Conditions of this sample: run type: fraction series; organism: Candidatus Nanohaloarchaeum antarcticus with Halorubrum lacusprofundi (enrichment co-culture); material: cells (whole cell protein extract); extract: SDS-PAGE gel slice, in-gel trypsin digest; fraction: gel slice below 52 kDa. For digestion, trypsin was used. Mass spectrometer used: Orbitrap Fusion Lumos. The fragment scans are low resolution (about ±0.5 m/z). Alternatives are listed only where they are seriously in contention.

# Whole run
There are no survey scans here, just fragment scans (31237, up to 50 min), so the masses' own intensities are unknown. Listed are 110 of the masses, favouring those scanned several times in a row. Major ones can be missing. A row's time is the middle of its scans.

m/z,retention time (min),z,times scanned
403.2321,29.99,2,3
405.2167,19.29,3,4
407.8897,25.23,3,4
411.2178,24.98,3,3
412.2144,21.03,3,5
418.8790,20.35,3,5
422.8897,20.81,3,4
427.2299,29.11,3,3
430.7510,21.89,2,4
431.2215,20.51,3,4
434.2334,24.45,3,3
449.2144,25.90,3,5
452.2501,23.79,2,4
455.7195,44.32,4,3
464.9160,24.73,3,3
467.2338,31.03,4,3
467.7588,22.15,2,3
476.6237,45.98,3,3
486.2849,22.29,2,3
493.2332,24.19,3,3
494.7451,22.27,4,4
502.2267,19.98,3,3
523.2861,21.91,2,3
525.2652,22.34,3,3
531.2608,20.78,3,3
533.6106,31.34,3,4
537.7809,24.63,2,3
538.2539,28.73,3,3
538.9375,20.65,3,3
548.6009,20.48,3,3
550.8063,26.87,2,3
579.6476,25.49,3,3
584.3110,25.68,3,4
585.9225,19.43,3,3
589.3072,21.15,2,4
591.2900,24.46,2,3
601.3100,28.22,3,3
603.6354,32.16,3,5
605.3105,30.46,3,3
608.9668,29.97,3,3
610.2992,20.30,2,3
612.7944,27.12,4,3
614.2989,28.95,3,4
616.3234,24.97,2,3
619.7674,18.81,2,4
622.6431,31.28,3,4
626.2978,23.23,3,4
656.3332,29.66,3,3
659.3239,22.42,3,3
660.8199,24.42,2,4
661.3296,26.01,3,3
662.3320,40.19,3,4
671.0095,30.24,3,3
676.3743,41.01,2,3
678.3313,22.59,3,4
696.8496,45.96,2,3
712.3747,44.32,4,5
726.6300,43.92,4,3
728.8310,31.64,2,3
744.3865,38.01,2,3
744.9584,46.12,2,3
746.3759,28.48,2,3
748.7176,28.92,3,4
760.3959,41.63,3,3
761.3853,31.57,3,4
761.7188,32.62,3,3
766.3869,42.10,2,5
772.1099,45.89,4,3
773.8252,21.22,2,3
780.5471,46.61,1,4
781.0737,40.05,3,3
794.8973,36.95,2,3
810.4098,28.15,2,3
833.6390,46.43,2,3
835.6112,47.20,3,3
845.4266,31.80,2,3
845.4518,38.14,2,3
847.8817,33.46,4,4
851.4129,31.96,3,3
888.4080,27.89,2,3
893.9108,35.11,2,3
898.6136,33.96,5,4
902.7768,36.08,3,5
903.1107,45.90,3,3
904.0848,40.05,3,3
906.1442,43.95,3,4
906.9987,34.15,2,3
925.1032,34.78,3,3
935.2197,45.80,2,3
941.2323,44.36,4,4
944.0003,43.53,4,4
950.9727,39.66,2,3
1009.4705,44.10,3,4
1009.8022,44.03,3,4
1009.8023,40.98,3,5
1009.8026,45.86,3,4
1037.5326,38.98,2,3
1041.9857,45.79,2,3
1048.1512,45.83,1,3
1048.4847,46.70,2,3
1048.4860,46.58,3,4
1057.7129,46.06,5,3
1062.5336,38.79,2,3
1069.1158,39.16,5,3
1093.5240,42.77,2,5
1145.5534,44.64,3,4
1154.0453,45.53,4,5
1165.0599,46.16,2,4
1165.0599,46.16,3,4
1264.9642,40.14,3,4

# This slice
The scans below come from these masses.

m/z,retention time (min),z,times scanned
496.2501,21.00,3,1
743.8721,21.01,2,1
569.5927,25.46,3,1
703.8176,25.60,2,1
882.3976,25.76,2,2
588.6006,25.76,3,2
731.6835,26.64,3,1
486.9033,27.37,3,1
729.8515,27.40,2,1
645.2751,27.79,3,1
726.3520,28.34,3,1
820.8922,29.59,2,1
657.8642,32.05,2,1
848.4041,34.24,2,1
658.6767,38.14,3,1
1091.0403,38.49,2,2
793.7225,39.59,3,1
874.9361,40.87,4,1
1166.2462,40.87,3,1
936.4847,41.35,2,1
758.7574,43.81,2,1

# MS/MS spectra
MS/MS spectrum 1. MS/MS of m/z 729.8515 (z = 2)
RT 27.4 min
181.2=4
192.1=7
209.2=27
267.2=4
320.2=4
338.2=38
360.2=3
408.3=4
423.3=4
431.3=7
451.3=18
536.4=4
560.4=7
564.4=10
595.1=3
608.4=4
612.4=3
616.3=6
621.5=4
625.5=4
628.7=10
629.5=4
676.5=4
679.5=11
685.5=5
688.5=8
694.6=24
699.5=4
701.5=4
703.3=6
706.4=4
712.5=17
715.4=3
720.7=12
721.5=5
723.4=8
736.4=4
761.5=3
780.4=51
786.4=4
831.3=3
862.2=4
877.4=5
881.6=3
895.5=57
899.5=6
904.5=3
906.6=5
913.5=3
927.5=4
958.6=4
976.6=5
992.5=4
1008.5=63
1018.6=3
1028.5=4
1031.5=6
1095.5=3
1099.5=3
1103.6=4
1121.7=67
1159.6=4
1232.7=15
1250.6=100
Suggested sequence: AHELLDGYEAAGGR 0.99
Labelled peaks: 1250.6: y12; 1121.7: y11; 1008.5: y10; 895.5: y9; 780.4: y8; 338.2: b3; 209.2: b2; 694.6: y13²⁺; 451.3: b4; 1232.7: y12-H2O; 720.7: precursor-H2O²⁺; 679.5: b6; 564.4: b5; 723.4: y7; 560.4: y6; 431.3: y5; 899.5: b8; 877.4: y9-H2O; 1028.5: b9; 181.2: a2; 706.4: y7-NH3; 736.4: b7; 536.4: a5; 1103.6: y11-H2O; 320.2: b3-H2O; 423.3: a4; 1099.5: b10; 881.6: b8-H2O

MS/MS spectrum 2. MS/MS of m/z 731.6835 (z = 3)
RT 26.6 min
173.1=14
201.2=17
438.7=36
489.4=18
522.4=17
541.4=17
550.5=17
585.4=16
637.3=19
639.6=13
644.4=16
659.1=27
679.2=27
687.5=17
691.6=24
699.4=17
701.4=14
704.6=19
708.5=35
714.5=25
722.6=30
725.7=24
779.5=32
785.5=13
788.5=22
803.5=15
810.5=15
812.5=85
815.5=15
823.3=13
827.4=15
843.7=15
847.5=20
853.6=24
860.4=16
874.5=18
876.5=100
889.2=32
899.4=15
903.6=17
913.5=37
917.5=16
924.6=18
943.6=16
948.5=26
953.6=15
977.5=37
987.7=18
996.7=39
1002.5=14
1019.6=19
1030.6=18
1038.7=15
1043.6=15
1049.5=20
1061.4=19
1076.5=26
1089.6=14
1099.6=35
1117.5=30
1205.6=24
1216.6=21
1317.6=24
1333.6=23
Suggested sequence: VKLDEDDSQSVTPAADVTM(+15.99)R 0.99
Labelled peaks: 876.5: y8; 977.5: y9; 438.7: y8²⁺; 1099.6: b10-H2O; 779.5: y7; 1117.5: b10; 1076.5: y10; 1317.6: b12; 725.7: precursor-H2O³⁺; 1216.6: b11; 637.3: y5; 489.4: y9²⁺; 1030.6: b9; 522.4: y4; 550.5: b10-H2O²⁺; 585.4: b5; 860.4: y16-H2O²⁺; 815.5: b7; 1002.5: a9

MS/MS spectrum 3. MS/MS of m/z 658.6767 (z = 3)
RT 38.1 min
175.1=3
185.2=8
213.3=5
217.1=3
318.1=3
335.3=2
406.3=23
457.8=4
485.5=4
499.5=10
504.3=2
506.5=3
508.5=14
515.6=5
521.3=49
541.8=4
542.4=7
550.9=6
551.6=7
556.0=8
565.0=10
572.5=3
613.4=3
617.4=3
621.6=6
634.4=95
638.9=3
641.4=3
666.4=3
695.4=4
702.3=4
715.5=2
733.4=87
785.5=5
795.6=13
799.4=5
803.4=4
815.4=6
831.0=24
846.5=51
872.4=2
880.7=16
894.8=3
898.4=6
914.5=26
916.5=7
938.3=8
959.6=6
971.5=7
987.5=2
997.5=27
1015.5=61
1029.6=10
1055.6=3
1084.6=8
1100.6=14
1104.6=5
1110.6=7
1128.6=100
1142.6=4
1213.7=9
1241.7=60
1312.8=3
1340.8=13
Suggested sequence: VLDREWDTLLVLDAC(+57.02)R 0.99
Labelled peaks: 1128.6: b9; 634.4: y5; 733.4: y6; 1015.5: b8; 1241.7: b10; 846.5: y7; 521.3: y4; 997.5: b8-H2O; 914.5: b7; 406.3: y3; 508.5: b8²⁺; 1100.6: a9; 1340.8: b11; 565.0: b9²⁺; 499.5: b8-H2O²⁺; 1213.7: a10; 556.0: b9-H2O²⁺; 185.2: a2; 938.3: y15²⁺; 1110.6: b9-H2O; 959.6: y8; 621.6: b10²⁺; 213.3: b2; 799.4: b6; 457.8: b7²⁺; 175.1: y1; 613.4: b5; 617.4: y5-NH3; 504.3: y4-NH3; 715.5: y6-H2O; 335.3: y2; 872.4: y14-H2O²⁺

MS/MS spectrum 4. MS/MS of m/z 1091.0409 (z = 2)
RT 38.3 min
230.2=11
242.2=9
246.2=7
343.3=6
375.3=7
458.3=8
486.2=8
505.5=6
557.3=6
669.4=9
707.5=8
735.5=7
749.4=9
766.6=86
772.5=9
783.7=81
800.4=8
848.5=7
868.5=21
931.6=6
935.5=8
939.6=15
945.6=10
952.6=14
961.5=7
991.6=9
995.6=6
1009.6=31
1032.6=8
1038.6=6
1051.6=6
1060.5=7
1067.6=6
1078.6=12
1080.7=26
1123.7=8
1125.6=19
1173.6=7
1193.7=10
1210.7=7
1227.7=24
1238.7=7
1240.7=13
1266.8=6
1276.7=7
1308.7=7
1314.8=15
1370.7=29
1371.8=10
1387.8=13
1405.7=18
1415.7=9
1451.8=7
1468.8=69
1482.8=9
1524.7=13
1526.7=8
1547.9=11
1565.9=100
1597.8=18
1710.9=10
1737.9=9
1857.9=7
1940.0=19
Suggested sequence: unassigned

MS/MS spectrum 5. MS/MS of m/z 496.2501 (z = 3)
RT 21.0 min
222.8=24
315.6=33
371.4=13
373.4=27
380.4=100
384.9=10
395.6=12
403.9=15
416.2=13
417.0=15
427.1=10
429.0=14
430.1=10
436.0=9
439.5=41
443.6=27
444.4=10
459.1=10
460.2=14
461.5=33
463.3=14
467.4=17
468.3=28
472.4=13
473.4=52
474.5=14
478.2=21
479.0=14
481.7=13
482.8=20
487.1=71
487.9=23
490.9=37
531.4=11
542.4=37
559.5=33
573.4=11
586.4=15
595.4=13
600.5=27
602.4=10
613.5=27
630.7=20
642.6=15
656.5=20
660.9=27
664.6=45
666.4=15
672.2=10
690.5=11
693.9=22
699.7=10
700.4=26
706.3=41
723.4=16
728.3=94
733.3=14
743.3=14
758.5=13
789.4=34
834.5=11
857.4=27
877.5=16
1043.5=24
Suggested sequence: AAARGDADEADRLR 0.99
Labelled peaks: 380.4: y6²⁺; 728.3: b8; 473.4: y8²⁺; 542.4: b6; 559.5: y4 or y10²⁺; 857.4: b9; 600.5: b12²⁺; 1043.5: b11; 222.8: y3²⁺; 595.4: b7-H2O; 444.4: y3

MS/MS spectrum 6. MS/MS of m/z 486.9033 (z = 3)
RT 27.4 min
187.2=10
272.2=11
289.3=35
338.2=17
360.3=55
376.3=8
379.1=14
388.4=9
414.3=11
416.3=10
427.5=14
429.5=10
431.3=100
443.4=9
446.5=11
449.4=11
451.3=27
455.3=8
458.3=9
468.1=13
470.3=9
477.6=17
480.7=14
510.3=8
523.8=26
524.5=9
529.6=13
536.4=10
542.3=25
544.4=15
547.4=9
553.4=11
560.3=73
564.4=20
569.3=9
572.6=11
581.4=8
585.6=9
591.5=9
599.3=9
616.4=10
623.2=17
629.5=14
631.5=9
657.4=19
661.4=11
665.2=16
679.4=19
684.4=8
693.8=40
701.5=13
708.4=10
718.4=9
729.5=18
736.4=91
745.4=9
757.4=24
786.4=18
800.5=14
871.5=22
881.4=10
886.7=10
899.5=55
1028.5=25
Same neutral mass as scan 1, in a different charge state and at about the same time. Shared peaks include scan 1's b4, b5, b6, b7, b8, b9, y5 and y6.
Suggested sequence: AHELLDGYEAAGGR 0.99
Labelled peaks: 431.3: y5; 736.4: b7; 560.3: y6; 360.3: y4; 899.5: b8; 289.3: y3; 451.3: b4; 1028.5: b9; 542.3: y6-H2O; 564.4: b5; 679.4: b6; 338.2: b3; 272.2: y3-NH3; 414.3: y5-NH3; 661.4: b6-H2O; 881.4: b8-H2O; 536.4: a5; 718.4: b7-H2O

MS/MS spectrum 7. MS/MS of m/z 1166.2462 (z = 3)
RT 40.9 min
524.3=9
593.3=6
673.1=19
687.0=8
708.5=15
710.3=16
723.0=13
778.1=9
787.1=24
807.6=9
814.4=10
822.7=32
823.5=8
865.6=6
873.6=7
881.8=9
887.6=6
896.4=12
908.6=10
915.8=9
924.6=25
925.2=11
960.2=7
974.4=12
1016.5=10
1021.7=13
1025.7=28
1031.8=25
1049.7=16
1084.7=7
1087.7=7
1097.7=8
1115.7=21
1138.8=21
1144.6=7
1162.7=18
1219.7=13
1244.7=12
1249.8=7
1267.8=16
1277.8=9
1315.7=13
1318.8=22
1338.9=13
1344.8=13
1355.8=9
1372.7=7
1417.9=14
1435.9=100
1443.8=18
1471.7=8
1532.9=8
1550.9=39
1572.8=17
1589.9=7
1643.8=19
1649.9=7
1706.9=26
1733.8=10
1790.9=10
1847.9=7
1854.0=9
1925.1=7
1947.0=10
Suggested sequence: SLKFDNTTAHNDVEAFGVDPAELTTLGEHLGVV 0.99
Labelled peaks: 1435.9: y14; 1550.9: y15; 822.7: b15²⁺; 1025.7: y10; 1706.9: y17; 924.6: y9; 1031.8: b19²⁺; 787.1: b14²⁺ or b22³⁺; 1138.8: y11; 1115.7: b10; 673.1: b12²⁺; 1643.8: b15; 1443.8: b13; 1572.8: b14; 710.3: y7; 1267.8: y12; 1417.9: y14-H2O; 1344.8: b12; 1338.9: y13; 974.4: b18²⁺; 1790.9: b16; 1947.0: b18; 1854.0: y18; 524.3: y5; 915.8: b17-H2O²⁺; 1097.7: b10-H2O; 1532.9: y15-H2O; 1649.9: y16; 1925.1: y19; 1249.8: y12-H2O; 1847.9: b17; 1087.7: a10

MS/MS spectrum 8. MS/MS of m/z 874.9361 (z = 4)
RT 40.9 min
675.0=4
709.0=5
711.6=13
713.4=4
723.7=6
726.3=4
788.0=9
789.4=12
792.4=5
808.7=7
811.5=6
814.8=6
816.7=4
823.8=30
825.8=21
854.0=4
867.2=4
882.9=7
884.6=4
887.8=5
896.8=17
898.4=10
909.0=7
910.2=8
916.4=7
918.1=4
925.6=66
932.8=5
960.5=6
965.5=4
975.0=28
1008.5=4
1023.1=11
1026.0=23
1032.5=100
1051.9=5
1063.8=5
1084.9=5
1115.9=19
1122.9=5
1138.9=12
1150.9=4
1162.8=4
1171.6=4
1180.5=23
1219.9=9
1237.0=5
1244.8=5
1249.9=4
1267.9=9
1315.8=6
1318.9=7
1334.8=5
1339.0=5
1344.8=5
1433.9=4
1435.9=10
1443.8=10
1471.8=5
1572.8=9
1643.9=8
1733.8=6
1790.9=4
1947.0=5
The same neutral mass as scan 7, in a different charge state and at about the same time. Recurring here: scan 7's b15, b16, b18, y10, y11, y12, y13 and y14.
Suggested sequence: SLKFDNTTAHNDVEAFGVDPAELTTLGEHLGVV 0.90
Labelled peaks: 823.8: y8; 1026.0: y10; 1180.5: b22²⁺; 825.8: y16²⁺; 1115.9: b21²⁺ or b10; 1138.9: y11; 1443.8: b13; 1435.9: y14; 1267.9: y12; 1572.8: b14; 1643.9: b15; 1339.0: y13; 1344.8: b12; 1237.0: b23²⁺; 1947.0: b18; 1790.9: b16; 816.7: y16-H2O²⁺; 1249.9: y12-H2O

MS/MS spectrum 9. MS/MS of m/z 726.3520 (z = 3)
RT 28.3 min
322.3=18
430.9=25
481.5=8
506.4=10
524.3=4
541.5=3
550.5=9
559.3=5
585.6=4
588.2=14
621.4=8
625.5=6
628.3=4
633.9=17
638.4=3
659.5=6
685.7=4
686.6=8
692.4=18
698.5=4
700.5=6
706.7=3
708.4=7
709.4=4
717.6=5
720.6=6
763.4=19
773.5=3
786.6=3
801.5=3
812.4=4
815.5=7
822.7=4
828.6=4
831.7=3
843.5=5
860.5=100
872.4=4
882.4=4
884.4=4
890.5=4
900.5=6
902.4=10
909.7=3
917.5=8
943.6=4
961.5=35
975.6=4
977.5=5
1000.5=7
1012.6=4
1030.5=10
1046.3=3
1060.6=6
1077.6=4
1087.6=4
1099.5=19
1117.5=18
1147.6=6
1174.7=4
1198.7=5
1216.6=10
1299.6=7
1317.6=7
Compared with scan 2, this peptide measures about 15.99 Da lighter. Shared peaks include that scan's b7, b9, b10, b11 and b12. Moved by the same mass, divided by the ion's charge: scan 2's y4 to 506.4, y5 to 621.4, y7 to 763.4, y8 to 860.5, y8²⁺ to 430.9.
Suggested sequence: VKLDEDDSQSVTPAADVTMR 0.99
Labelled peaks: 860.5: y8; 961.5: y9; 430.9: y8²⁺; 763.4: y7; 1099.5: b10-H2O; 1117.5: b10; 692.4: y6; 1216.6: b11; 902.4: b8; 1030.5: b9; 506.4: y4; 550.5: b10-H2O²⁺; 481.5: y9²⁺; 621.4: y5; 1317.6: b12; 815.5: b7; 1299.6: b12-H2O; 659.5: b12²⁺; 1060.6: y10; 1147.6: y11; 700.5: b6; 1198.7: b11-H2O; 559.3: b10²⁺; 943.6: y9-H2O; 1012.6: b9-H2O; 975.6: y18²⁺; 638.4: y12²⁺

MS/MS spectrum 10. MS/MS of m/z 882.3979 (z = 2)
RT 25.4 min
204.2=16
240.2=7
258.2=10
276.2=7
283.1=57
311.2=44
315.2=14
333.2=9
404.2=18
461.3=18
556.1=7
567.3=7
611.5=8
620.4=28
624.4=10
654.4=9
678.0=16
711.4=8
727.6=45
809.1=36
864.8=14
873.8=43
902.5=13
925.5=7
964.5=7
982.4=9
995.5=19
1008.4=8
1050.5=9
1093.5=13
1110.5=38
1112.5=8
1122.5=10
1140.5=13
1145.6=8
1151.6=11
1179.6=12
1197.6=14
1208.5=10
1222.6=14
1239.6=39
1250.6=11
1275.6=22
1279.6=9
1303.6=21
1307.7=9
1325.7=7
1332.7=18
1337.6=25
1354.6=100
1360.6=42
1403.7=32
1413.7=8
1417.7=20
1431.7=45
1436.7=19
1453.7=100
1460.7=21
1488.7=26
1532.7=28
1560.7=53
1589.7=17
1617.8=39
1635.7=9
Suggested sequence: FYVDEDRQSYGAE(+57.02)K 0.45 or FYVDEDRQSYGAEK(+57.02) 0.30
Labelled peaks (best match): 1354.6: y11; 1453.7: y12; 283.1: a2; 1431.7: b12; 727.6: y12²⁺; 311.2: b2; 873.8: precursor-H2O²⁺; 1360.6: b11; 1617.8: b13; 1239.6: y10; 1110.5: y9; 809.1: y13²⁺; 620.4: y10²⁺; 1337.6: y11-NH3; 1275.6: a10; 1303.6: b10; 995.5: y8; 1436.7: y12-NH3; 404.2: y3; 461.3: y4; 1589.7: a13; 678.0: y11²⁺; 1222.6: y10-NH3; 315.2: y2-H2O; 1140.5: b9; 1093.5: y9-NH3; 624.4: y5; 1122.5: b9-H2O; 333.2: y2; 654.4: b5; 611.5: y10-H2O²⁺; 1413.7: b12-H2O; 711.4: y6; 1112.5: a9; 925.5: b7; 556.1: y9²⁺

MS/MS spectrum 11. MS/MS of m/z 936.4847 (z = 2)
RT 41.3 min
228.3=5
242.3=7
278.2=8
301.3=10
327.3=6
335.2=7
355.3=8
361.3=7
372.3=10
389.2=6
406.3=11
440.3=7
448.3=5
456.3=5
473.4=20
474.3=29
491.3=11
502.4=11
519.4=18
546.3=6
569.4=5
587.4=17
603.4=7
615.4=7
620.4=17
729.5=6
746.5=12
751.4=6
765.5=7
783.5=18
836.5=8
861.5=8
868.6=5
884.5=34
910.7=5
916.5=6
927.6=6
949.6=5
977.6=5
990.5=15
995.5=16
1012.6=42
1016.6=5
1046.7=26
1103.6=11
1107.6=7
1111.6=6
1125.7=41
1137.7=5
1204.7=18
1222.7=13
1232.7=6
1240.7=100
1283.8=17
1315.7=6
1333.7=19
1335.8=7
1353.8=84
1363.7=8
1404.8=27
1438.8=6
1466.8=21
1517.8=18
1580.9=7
Suggested sequence: AGYNLLDLQTYFTAGPK 0.99
Labelled peaks: 1240.7: y11; 1353.8: y12; 1012.6: y9; 1125.7: y10; 884.5: y8; 1466.8: y13; 473.4: y5; 783.5: y7; 519.4: b5; 620.4: y6; 995.5: y9-NH3; 1222.7: y11-H2O; 491.3: a5; 406.3: b4; 502.4: b5-NH3; 372.3: y4; 301.3: y3; 355.3: y4-NH3; 765.5: y7-H2O; 1335.8: y12-H2O; 1107.6: y10-H2O; 603.4: y6-NH3; 615.4: b6-NH3; 1580.9: y14; 389.2: b4-NH3; 729.5: b7-H2O; 927.6: precursor-H2O²⁺; 456.3: y5-NH3

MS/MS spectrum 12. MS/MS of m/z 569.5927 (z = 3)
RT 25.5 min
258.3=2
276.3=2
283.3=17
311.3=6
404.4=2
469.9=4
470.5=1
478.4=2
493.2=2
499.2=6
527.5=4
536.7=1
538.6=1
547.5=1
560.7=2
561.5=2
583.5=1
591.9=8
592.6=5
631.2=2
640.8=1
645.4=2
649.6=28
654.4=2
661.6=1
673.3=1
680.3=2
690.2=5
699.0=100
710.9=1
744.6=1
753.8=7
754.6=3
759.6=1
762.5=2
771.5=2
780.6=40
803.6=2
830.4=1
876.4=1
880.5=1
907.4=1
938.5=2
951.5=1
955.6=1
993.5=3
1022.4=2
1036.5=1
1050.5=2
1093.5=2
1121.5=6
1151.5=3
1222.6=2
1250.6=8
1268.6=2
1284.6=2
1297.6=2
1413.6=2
Suggested sequence: FYVDEDRQSYGAEK 0.99
Labelled peaks: 699.0: y12²⁺; 780.6: y13²⁺; 649.6: y11²⁺; 283.3: a2; 591.9: y10²⁺; 311.3: b2; 469.9: y8²⁺; 1413.6: b12-H2O; 404.4: y4

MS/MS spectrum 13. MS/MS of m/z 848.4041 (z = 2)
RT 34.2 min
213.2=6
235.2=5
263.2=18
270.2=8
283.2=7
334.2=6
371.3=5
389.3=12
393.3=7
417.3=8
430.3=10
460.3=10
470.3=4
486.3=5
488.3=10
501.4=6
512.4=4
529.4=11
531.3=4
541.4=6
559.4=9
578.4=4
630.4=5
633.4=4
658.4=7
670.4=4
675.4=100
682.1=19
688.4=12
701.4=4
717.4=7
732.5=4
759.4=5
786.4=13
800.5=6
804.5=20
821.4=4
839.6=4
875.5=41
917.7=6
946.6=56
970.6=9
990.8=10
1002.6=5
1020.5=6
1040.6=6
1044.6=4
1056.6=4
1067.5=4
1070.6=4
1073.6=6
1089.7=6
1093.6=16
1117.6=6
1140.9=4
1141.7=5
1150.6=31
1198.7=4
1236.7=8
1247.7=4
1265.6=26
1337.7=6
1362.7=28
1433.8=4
Suggested sequence: FDAPDGFAAEPGQFVK 0.99
Labelled peaks: 675.4: y6; 946.6: y9; 875.5: y8; 1150.6: y11; 1362.7: y13; 1265.6: y12; 804.5: y7; 682.1: y13²⁺; 263.2: b2; 1093.6: y10; 786.4: y7-H2O; 393.3: y3; 658.4: y6-NH3; 717.4: y14²⁺; 334.2: b3; 235.2: a2; 1433.8: y14; 839.6: precursor-H2O²⁺; 1247.7: y12-H2O; 578.4: y5; 732.5: b7-H2O; 633.4: y12²⁺; 821.4: b8

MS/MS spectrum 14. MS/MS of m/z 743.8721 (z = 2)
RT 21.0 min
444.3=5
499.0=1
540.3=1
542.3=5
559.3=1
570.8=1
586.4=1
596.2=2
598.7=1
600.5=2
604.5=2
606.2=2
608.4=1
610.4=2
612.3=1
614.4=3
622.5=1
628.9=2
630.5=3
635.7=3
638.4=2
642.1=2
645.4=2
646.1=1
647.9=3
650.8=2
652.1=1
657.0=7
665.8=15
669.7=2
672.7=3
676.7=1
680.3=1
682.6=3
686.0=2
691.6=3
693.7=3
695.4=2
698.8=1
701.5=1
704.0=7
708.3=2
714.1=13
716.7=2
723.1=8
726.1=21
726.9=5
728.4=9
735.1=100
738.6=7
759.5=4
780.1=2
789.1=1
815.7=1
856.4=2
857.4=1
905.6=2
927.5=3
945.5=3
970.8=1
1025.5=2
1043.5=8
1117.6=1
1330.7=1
The same neutral mass as scan 5, in a different charge state and at about the same time. Recurring here: scan 5's b6, b8, b11 and y3.
Suggested sequence: AAARGDADEADRLR 0.99
Labelled peaks: 735.1: precursor-H2O²⁺; 728.4: b8; 1043.5: b11; 542.3: b6; 444.3: y3; 759.5: y6; 945.5: y8; 927.5: y8-H2O; 630.5: y5; 708.3: y13²⁺; 856.4: y7-H2O

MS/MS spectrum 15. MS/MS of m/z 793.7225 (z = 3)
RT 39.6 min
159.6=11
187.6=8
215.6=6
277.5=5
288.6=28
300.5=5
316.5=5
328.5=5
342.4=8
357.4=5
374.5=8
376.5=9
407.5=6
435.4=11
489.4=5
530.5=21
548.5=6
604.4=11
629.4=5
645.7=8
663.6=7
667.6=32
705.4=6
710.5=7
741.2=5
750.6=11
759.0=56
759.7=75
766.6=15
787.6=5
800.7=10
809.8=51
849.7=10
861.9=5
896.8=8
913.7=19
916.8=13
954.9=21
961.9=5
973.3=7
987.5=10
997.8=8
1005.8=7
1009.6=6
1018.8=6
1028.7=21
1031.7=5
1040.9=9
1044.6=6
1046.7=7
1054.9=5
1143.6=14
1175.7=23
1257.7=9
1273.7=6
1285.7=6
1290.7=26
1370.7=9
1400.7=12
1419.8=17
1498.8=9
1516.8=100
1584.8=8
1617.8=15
Suggested sequence: SAEFLDVTPEDFDFVHGVNLK 0.99
Labelled peaks: 1516.8: y13; 759.0: y13²⁺; 809.8: y14²⁺; 667.6: y6; 1290.7: y11; 1175.7: y10; 530.5: y5; 1028.7: y9; 913.7: y8; 1419.8: y12; 766.6: y7; 1617.8: y14; 916.8: y16²⁺ or b16-H2O²⁺; 435.4: b4; 800.7: y14-H2O²⁺; 1498.8: y13-H2O; 374.5: y3; 973.3: y17²⁺; 710.5: y12²⁺; 663.6: b6; 1046.7: y18²⁺; 548.5: b5; 1273.7: y11-NH3; 357.4: y3-NH3

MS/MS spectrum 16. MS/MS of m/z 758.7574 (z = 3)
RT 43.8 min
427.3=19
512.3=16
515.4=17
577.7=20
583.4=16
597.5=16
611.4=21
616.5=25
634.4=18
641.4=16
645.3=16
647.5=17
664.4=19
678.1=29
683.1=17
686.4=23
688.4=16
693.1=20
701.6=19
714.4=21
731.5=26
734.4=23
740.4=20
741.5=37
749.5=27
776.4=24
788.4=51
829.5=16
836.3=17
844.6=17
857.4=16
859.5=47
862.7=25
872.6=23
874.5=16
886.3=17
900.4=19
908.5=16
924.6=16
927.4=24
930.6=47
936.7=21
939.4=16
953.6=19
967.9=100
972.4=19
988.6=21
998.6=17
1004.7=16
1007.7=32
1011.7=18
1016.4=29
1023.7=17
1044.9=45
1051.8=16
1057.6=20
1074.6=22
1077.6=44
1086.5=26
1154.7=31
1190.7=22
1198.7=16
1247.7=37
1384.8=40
Suggested sequence: not identified

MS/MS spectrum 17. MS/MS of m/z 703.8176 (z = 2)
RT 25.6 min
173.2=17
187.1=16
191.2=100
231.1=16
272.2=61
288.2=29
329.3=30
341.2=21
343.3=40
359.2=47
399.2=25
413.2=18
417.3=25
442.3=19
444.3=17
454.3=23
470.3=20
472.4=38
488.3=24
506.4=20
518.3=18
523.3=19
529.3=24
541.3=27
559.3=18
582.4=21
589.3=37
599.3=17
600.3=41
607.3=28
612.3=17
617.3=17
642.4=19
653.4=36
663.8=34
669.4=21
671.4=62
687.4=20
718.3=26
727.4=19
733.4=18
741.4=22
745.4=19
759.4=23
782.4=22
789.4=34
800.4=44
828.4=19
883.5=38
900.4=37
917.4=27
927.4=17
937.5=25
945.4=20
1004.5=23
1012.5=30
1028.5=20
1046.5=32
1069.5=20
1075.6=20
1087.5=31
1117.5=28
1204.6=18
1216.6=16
Suggested sequence: SAIAEQAETEGETA 0.99
Labelled peaks: 191.2: y2; 671.4: b7; 272.2: b3; 359.2: y4-H2O; 800.4: b8; 600.3: b6; 343.3: b4; 472.4: b5; 883.5: b9-H2O; 653.4: b7-H2O; 1087.5: b11; 1012.5: b10-H2O; 1117.5: y11-H2O; 607.3: y6; 917.4: y9-H2O; 718.3: y7-H2O; 454.3: b5-H2O; 782.4: b8-H2O; 582.4: b6-H2O; 1069.5: b11-H2O; 173.2: y2-H2O; 444.3: a5; 1216.6: b12

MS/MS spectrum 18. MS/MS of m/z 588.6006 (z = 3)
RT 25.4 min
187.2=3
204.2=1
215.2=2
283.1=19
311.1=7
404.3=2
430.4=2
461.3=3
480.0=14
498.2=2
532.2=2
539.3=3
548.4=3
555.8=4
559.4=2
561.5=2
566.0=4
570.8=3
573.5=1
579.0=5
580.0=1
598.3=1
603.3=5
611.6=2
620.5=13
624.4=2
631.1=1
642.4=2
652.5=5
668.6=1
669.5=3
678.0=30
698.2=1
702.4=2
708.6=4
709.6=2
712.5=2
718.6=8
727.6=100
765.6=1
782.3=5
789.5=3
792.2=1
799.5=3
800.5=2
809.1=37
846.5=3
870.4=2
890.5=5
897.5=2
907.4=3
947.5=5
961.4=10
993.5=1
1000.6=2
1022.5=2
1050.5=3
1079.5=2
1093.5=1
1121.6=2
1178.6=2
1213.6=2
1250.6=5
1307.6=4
Suggested sequence: no confident match

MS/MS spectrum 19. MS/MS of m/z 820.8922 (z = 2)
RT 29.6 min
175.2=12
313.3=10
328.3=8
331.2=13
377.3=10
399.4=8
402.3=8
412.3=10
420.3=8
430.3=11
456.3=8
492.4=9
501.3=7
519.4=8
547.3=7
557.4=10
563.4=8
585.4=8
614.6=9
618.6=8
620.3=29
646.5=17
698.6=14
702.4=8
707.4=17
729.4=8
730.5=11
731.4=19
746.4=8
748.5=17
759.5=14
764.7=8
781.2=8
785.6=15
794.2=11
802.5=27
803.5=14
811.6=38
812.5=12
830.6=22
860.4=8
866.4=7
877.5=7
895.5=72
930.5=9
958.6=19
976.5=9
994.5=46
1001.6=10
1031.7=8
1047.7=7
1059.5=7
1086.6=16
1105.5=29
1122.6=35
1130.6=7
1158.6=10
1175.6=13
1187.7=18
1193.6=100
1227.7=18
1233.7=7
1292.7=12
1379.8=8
Suggested sequence: SSSSVAQVFQGADTEK 0.99
Labelled peaks: 1193.6: y11; 895.5: y8; 994.5: y9; 811.6: precursor-H2O²⁺; 1122.6: y10; 620.3: y6; 1105.5: y10-NH3; 731.4: y7-NH3; 748.5: y7; 331.2: b4-H2O; 1175.6: y11-H2O; 1292.7: y12; 175.2: b2; 430.3: b5-H2O; 377.3: y3; 492.4: y4; 420.3: a5; 1379.8: y13; 563.4: y5; 746.4: b8; 519.4: b6; 729.4: b8-NH3; 877.5: y8-H2O; 501.3: b6-H2O

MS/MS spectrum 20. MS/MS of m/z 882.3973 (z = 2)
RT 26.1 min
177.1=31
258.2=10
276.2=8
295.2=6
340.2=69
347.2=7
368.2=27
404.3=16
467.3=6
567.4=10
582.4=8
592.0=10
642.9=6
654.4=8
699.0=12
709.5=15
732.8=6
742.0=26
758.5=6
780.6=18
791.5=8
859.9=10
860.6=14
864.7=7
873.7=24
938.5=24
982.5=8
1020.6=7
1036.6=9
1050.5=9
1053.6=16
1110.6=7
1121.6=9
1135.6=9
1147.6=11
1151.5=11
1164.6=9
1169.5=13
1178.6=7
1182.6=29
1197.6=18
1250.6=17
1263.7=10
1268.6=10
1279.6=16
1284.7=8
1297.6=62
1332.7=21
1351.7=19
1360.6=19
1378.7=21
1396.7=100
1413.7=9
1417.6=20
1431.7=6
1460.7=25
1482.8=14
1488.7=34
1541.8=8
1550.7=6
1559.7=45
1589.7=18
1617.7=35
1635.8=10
Relative to scan 12, the neutral mass is about 57.02 Da heavier. The peaks in common include scan 12's y4, y10²⁺, y12²⁺ and y13²⁺. Moved by the same mass: scan 12's b2 to 368.2.
Suggested sequence: (+57.02)-FYVDEDRQSYGAEK 0.75
Labelled peaks: 1396.7: y12; 340.2: a2; 1297.6: y11; 1559.7: y13; 1617.7: b13; 1488.7: b12; 177.1: a1; 1182.6: y10; 368.2: b2; 1460.7: a12; 938.5: y8; 873.7: precursor-H2O²⁺; 1378.7: y12-H2O; 1417.6: b11; 1360.6: b10; 1589.7: a13; 780.6: y13²⁺; 1197.6: b9; 404.3: y4; 1053.6: y9; 1279.6: y11-H2O; 709.5: b11²⁺; 1169.5: a9; 699.0: y12²⁺; 592.0: y10²⁺; 258.2: y2-H2O; 567.4: y5; 1036.6: y9-NH3; 1164.6: y10-H2O; 276.2: y2; 982.5: b7; 1541.8: y13-H2O; 582.4: b4; 654.4: y6; 1110.6: b8; 347.2: y3; 467.3: b3

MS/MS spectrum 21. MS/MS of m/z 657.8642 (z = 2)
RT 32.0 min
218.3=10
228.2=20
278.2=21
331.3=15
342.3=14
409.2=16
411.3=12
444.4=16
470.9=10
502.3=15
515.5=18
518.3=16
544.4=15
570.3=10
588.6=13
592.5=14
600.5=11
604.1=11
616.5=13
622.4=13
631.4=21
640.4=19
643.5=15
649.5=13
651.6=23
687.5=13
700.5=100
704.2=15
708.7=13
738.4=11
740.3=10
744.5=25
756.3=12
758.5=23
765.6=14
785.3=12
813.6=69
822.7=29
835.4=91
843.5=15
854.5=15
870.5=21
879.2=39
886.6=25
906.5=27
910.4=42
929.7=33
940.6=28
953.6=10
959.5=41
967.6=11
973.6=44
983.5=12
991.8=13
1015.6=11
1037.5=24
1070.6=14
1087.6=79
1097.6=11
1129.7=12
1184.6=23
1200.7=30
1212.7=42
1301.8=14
Suggested sequence: INNC(+57.02)LGQALLAK 0.99
Labelled peaks: 700.5: y7; 1087.6: y10; 813.6: y8; 973.6: y9; 1184.6: y11-NH3; 228.2: b2; 515.5: y5; 444.4: y4; 331.3: y3; 854.5: b8-NH3; 843.5: a8; 544.4: y10²⁺; 502.3: b4; 643.5: y6; 1070.6: y10-NH3; 342.3: b3; 967.6: b9-NH3; 1097.6: b10; 218.3: y2

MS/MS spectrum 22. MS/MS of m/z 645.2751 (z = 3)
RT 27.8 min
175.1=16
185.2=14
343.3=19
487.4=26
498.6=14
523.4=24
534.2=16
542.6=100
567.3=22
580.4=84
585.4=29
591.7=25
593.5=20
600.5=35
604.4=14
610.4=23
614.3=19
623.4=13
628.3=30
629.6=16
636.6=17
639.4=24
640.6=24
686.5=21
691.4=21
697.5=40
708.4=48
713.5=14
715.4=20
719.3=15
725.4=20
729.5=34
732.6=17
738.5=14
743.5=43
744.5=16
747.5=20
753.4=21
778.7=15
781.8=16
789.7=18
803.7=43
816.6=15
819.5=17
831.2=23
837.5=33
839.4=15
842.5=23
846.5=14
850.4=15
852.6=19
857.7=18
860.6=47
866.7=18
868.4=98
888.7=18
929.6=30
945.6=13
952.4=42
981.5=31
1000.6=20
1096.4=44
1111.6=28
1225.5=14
Suggested sequence: HQWDEGDIDEQGGGFSR at M+1 0.99
Labelled peaks: 868.4: b7; 580.4: y6; 708.4: y7; 1096.4: b9; 952.4: y9; 837.5: y8; 981.5: b8; 523.4: y5; 567.3: b4; 753.4: b6; 691.4: y7-NH3; 725.4: b13-H2O²⁺ or a6; 819.5: y8-H2O; 175.1: y1; 850.4: b7-H2O; 1225.5: b10; 604.4: b10-H2O²⁺

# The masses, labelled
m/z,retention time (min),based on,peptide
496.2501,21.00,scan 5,AAARGDADEADRLR
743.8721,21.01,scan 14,AAARGDADEADRLR
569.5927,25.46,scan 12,FYVDEDRQSYGAEK
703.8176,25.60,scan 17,SAIAEQAETEGETA
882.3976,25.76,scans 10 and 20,(+57.02)-FYVDEDRQSYGAEK (uncertain)
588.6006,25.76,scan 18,not assigned
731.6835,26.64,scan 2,VKLDEDDSQSVTPAADVTM(+15.99)R
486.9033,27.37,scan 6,AHELLDGYEAAGGR
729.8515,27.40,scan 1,AHELLDGYEAAGGR
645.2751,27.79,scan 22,HQWDEGDIDEQGGGFSR at M+1
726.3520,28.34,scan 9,VKLDEDDSQSVTPAADVTMR
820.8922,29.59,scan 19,SSSSVAQVFQGADTEK
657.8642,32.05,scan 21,INNC(+57.02)LGQALLAK
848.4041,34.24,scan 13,FDAPDGFAAEPGQFVK
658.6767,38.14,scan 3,VLDREWDTLLVLDAC(+57.02)R
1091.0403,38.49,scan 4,not assigned
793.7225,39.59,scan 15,SAEFLDVTPEDFDFVHGVNLK
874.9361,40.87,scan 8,SLKFDNTTAHNDVEAFGVDPAELTTLGEHLGVV
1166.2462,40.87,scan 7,SLKFDNTTAHNDVEAFGVDPAELTTLGEHLGVV
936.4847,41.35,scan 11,AGYNLLDLQTYFTAGPK
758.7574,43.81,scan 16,not assigned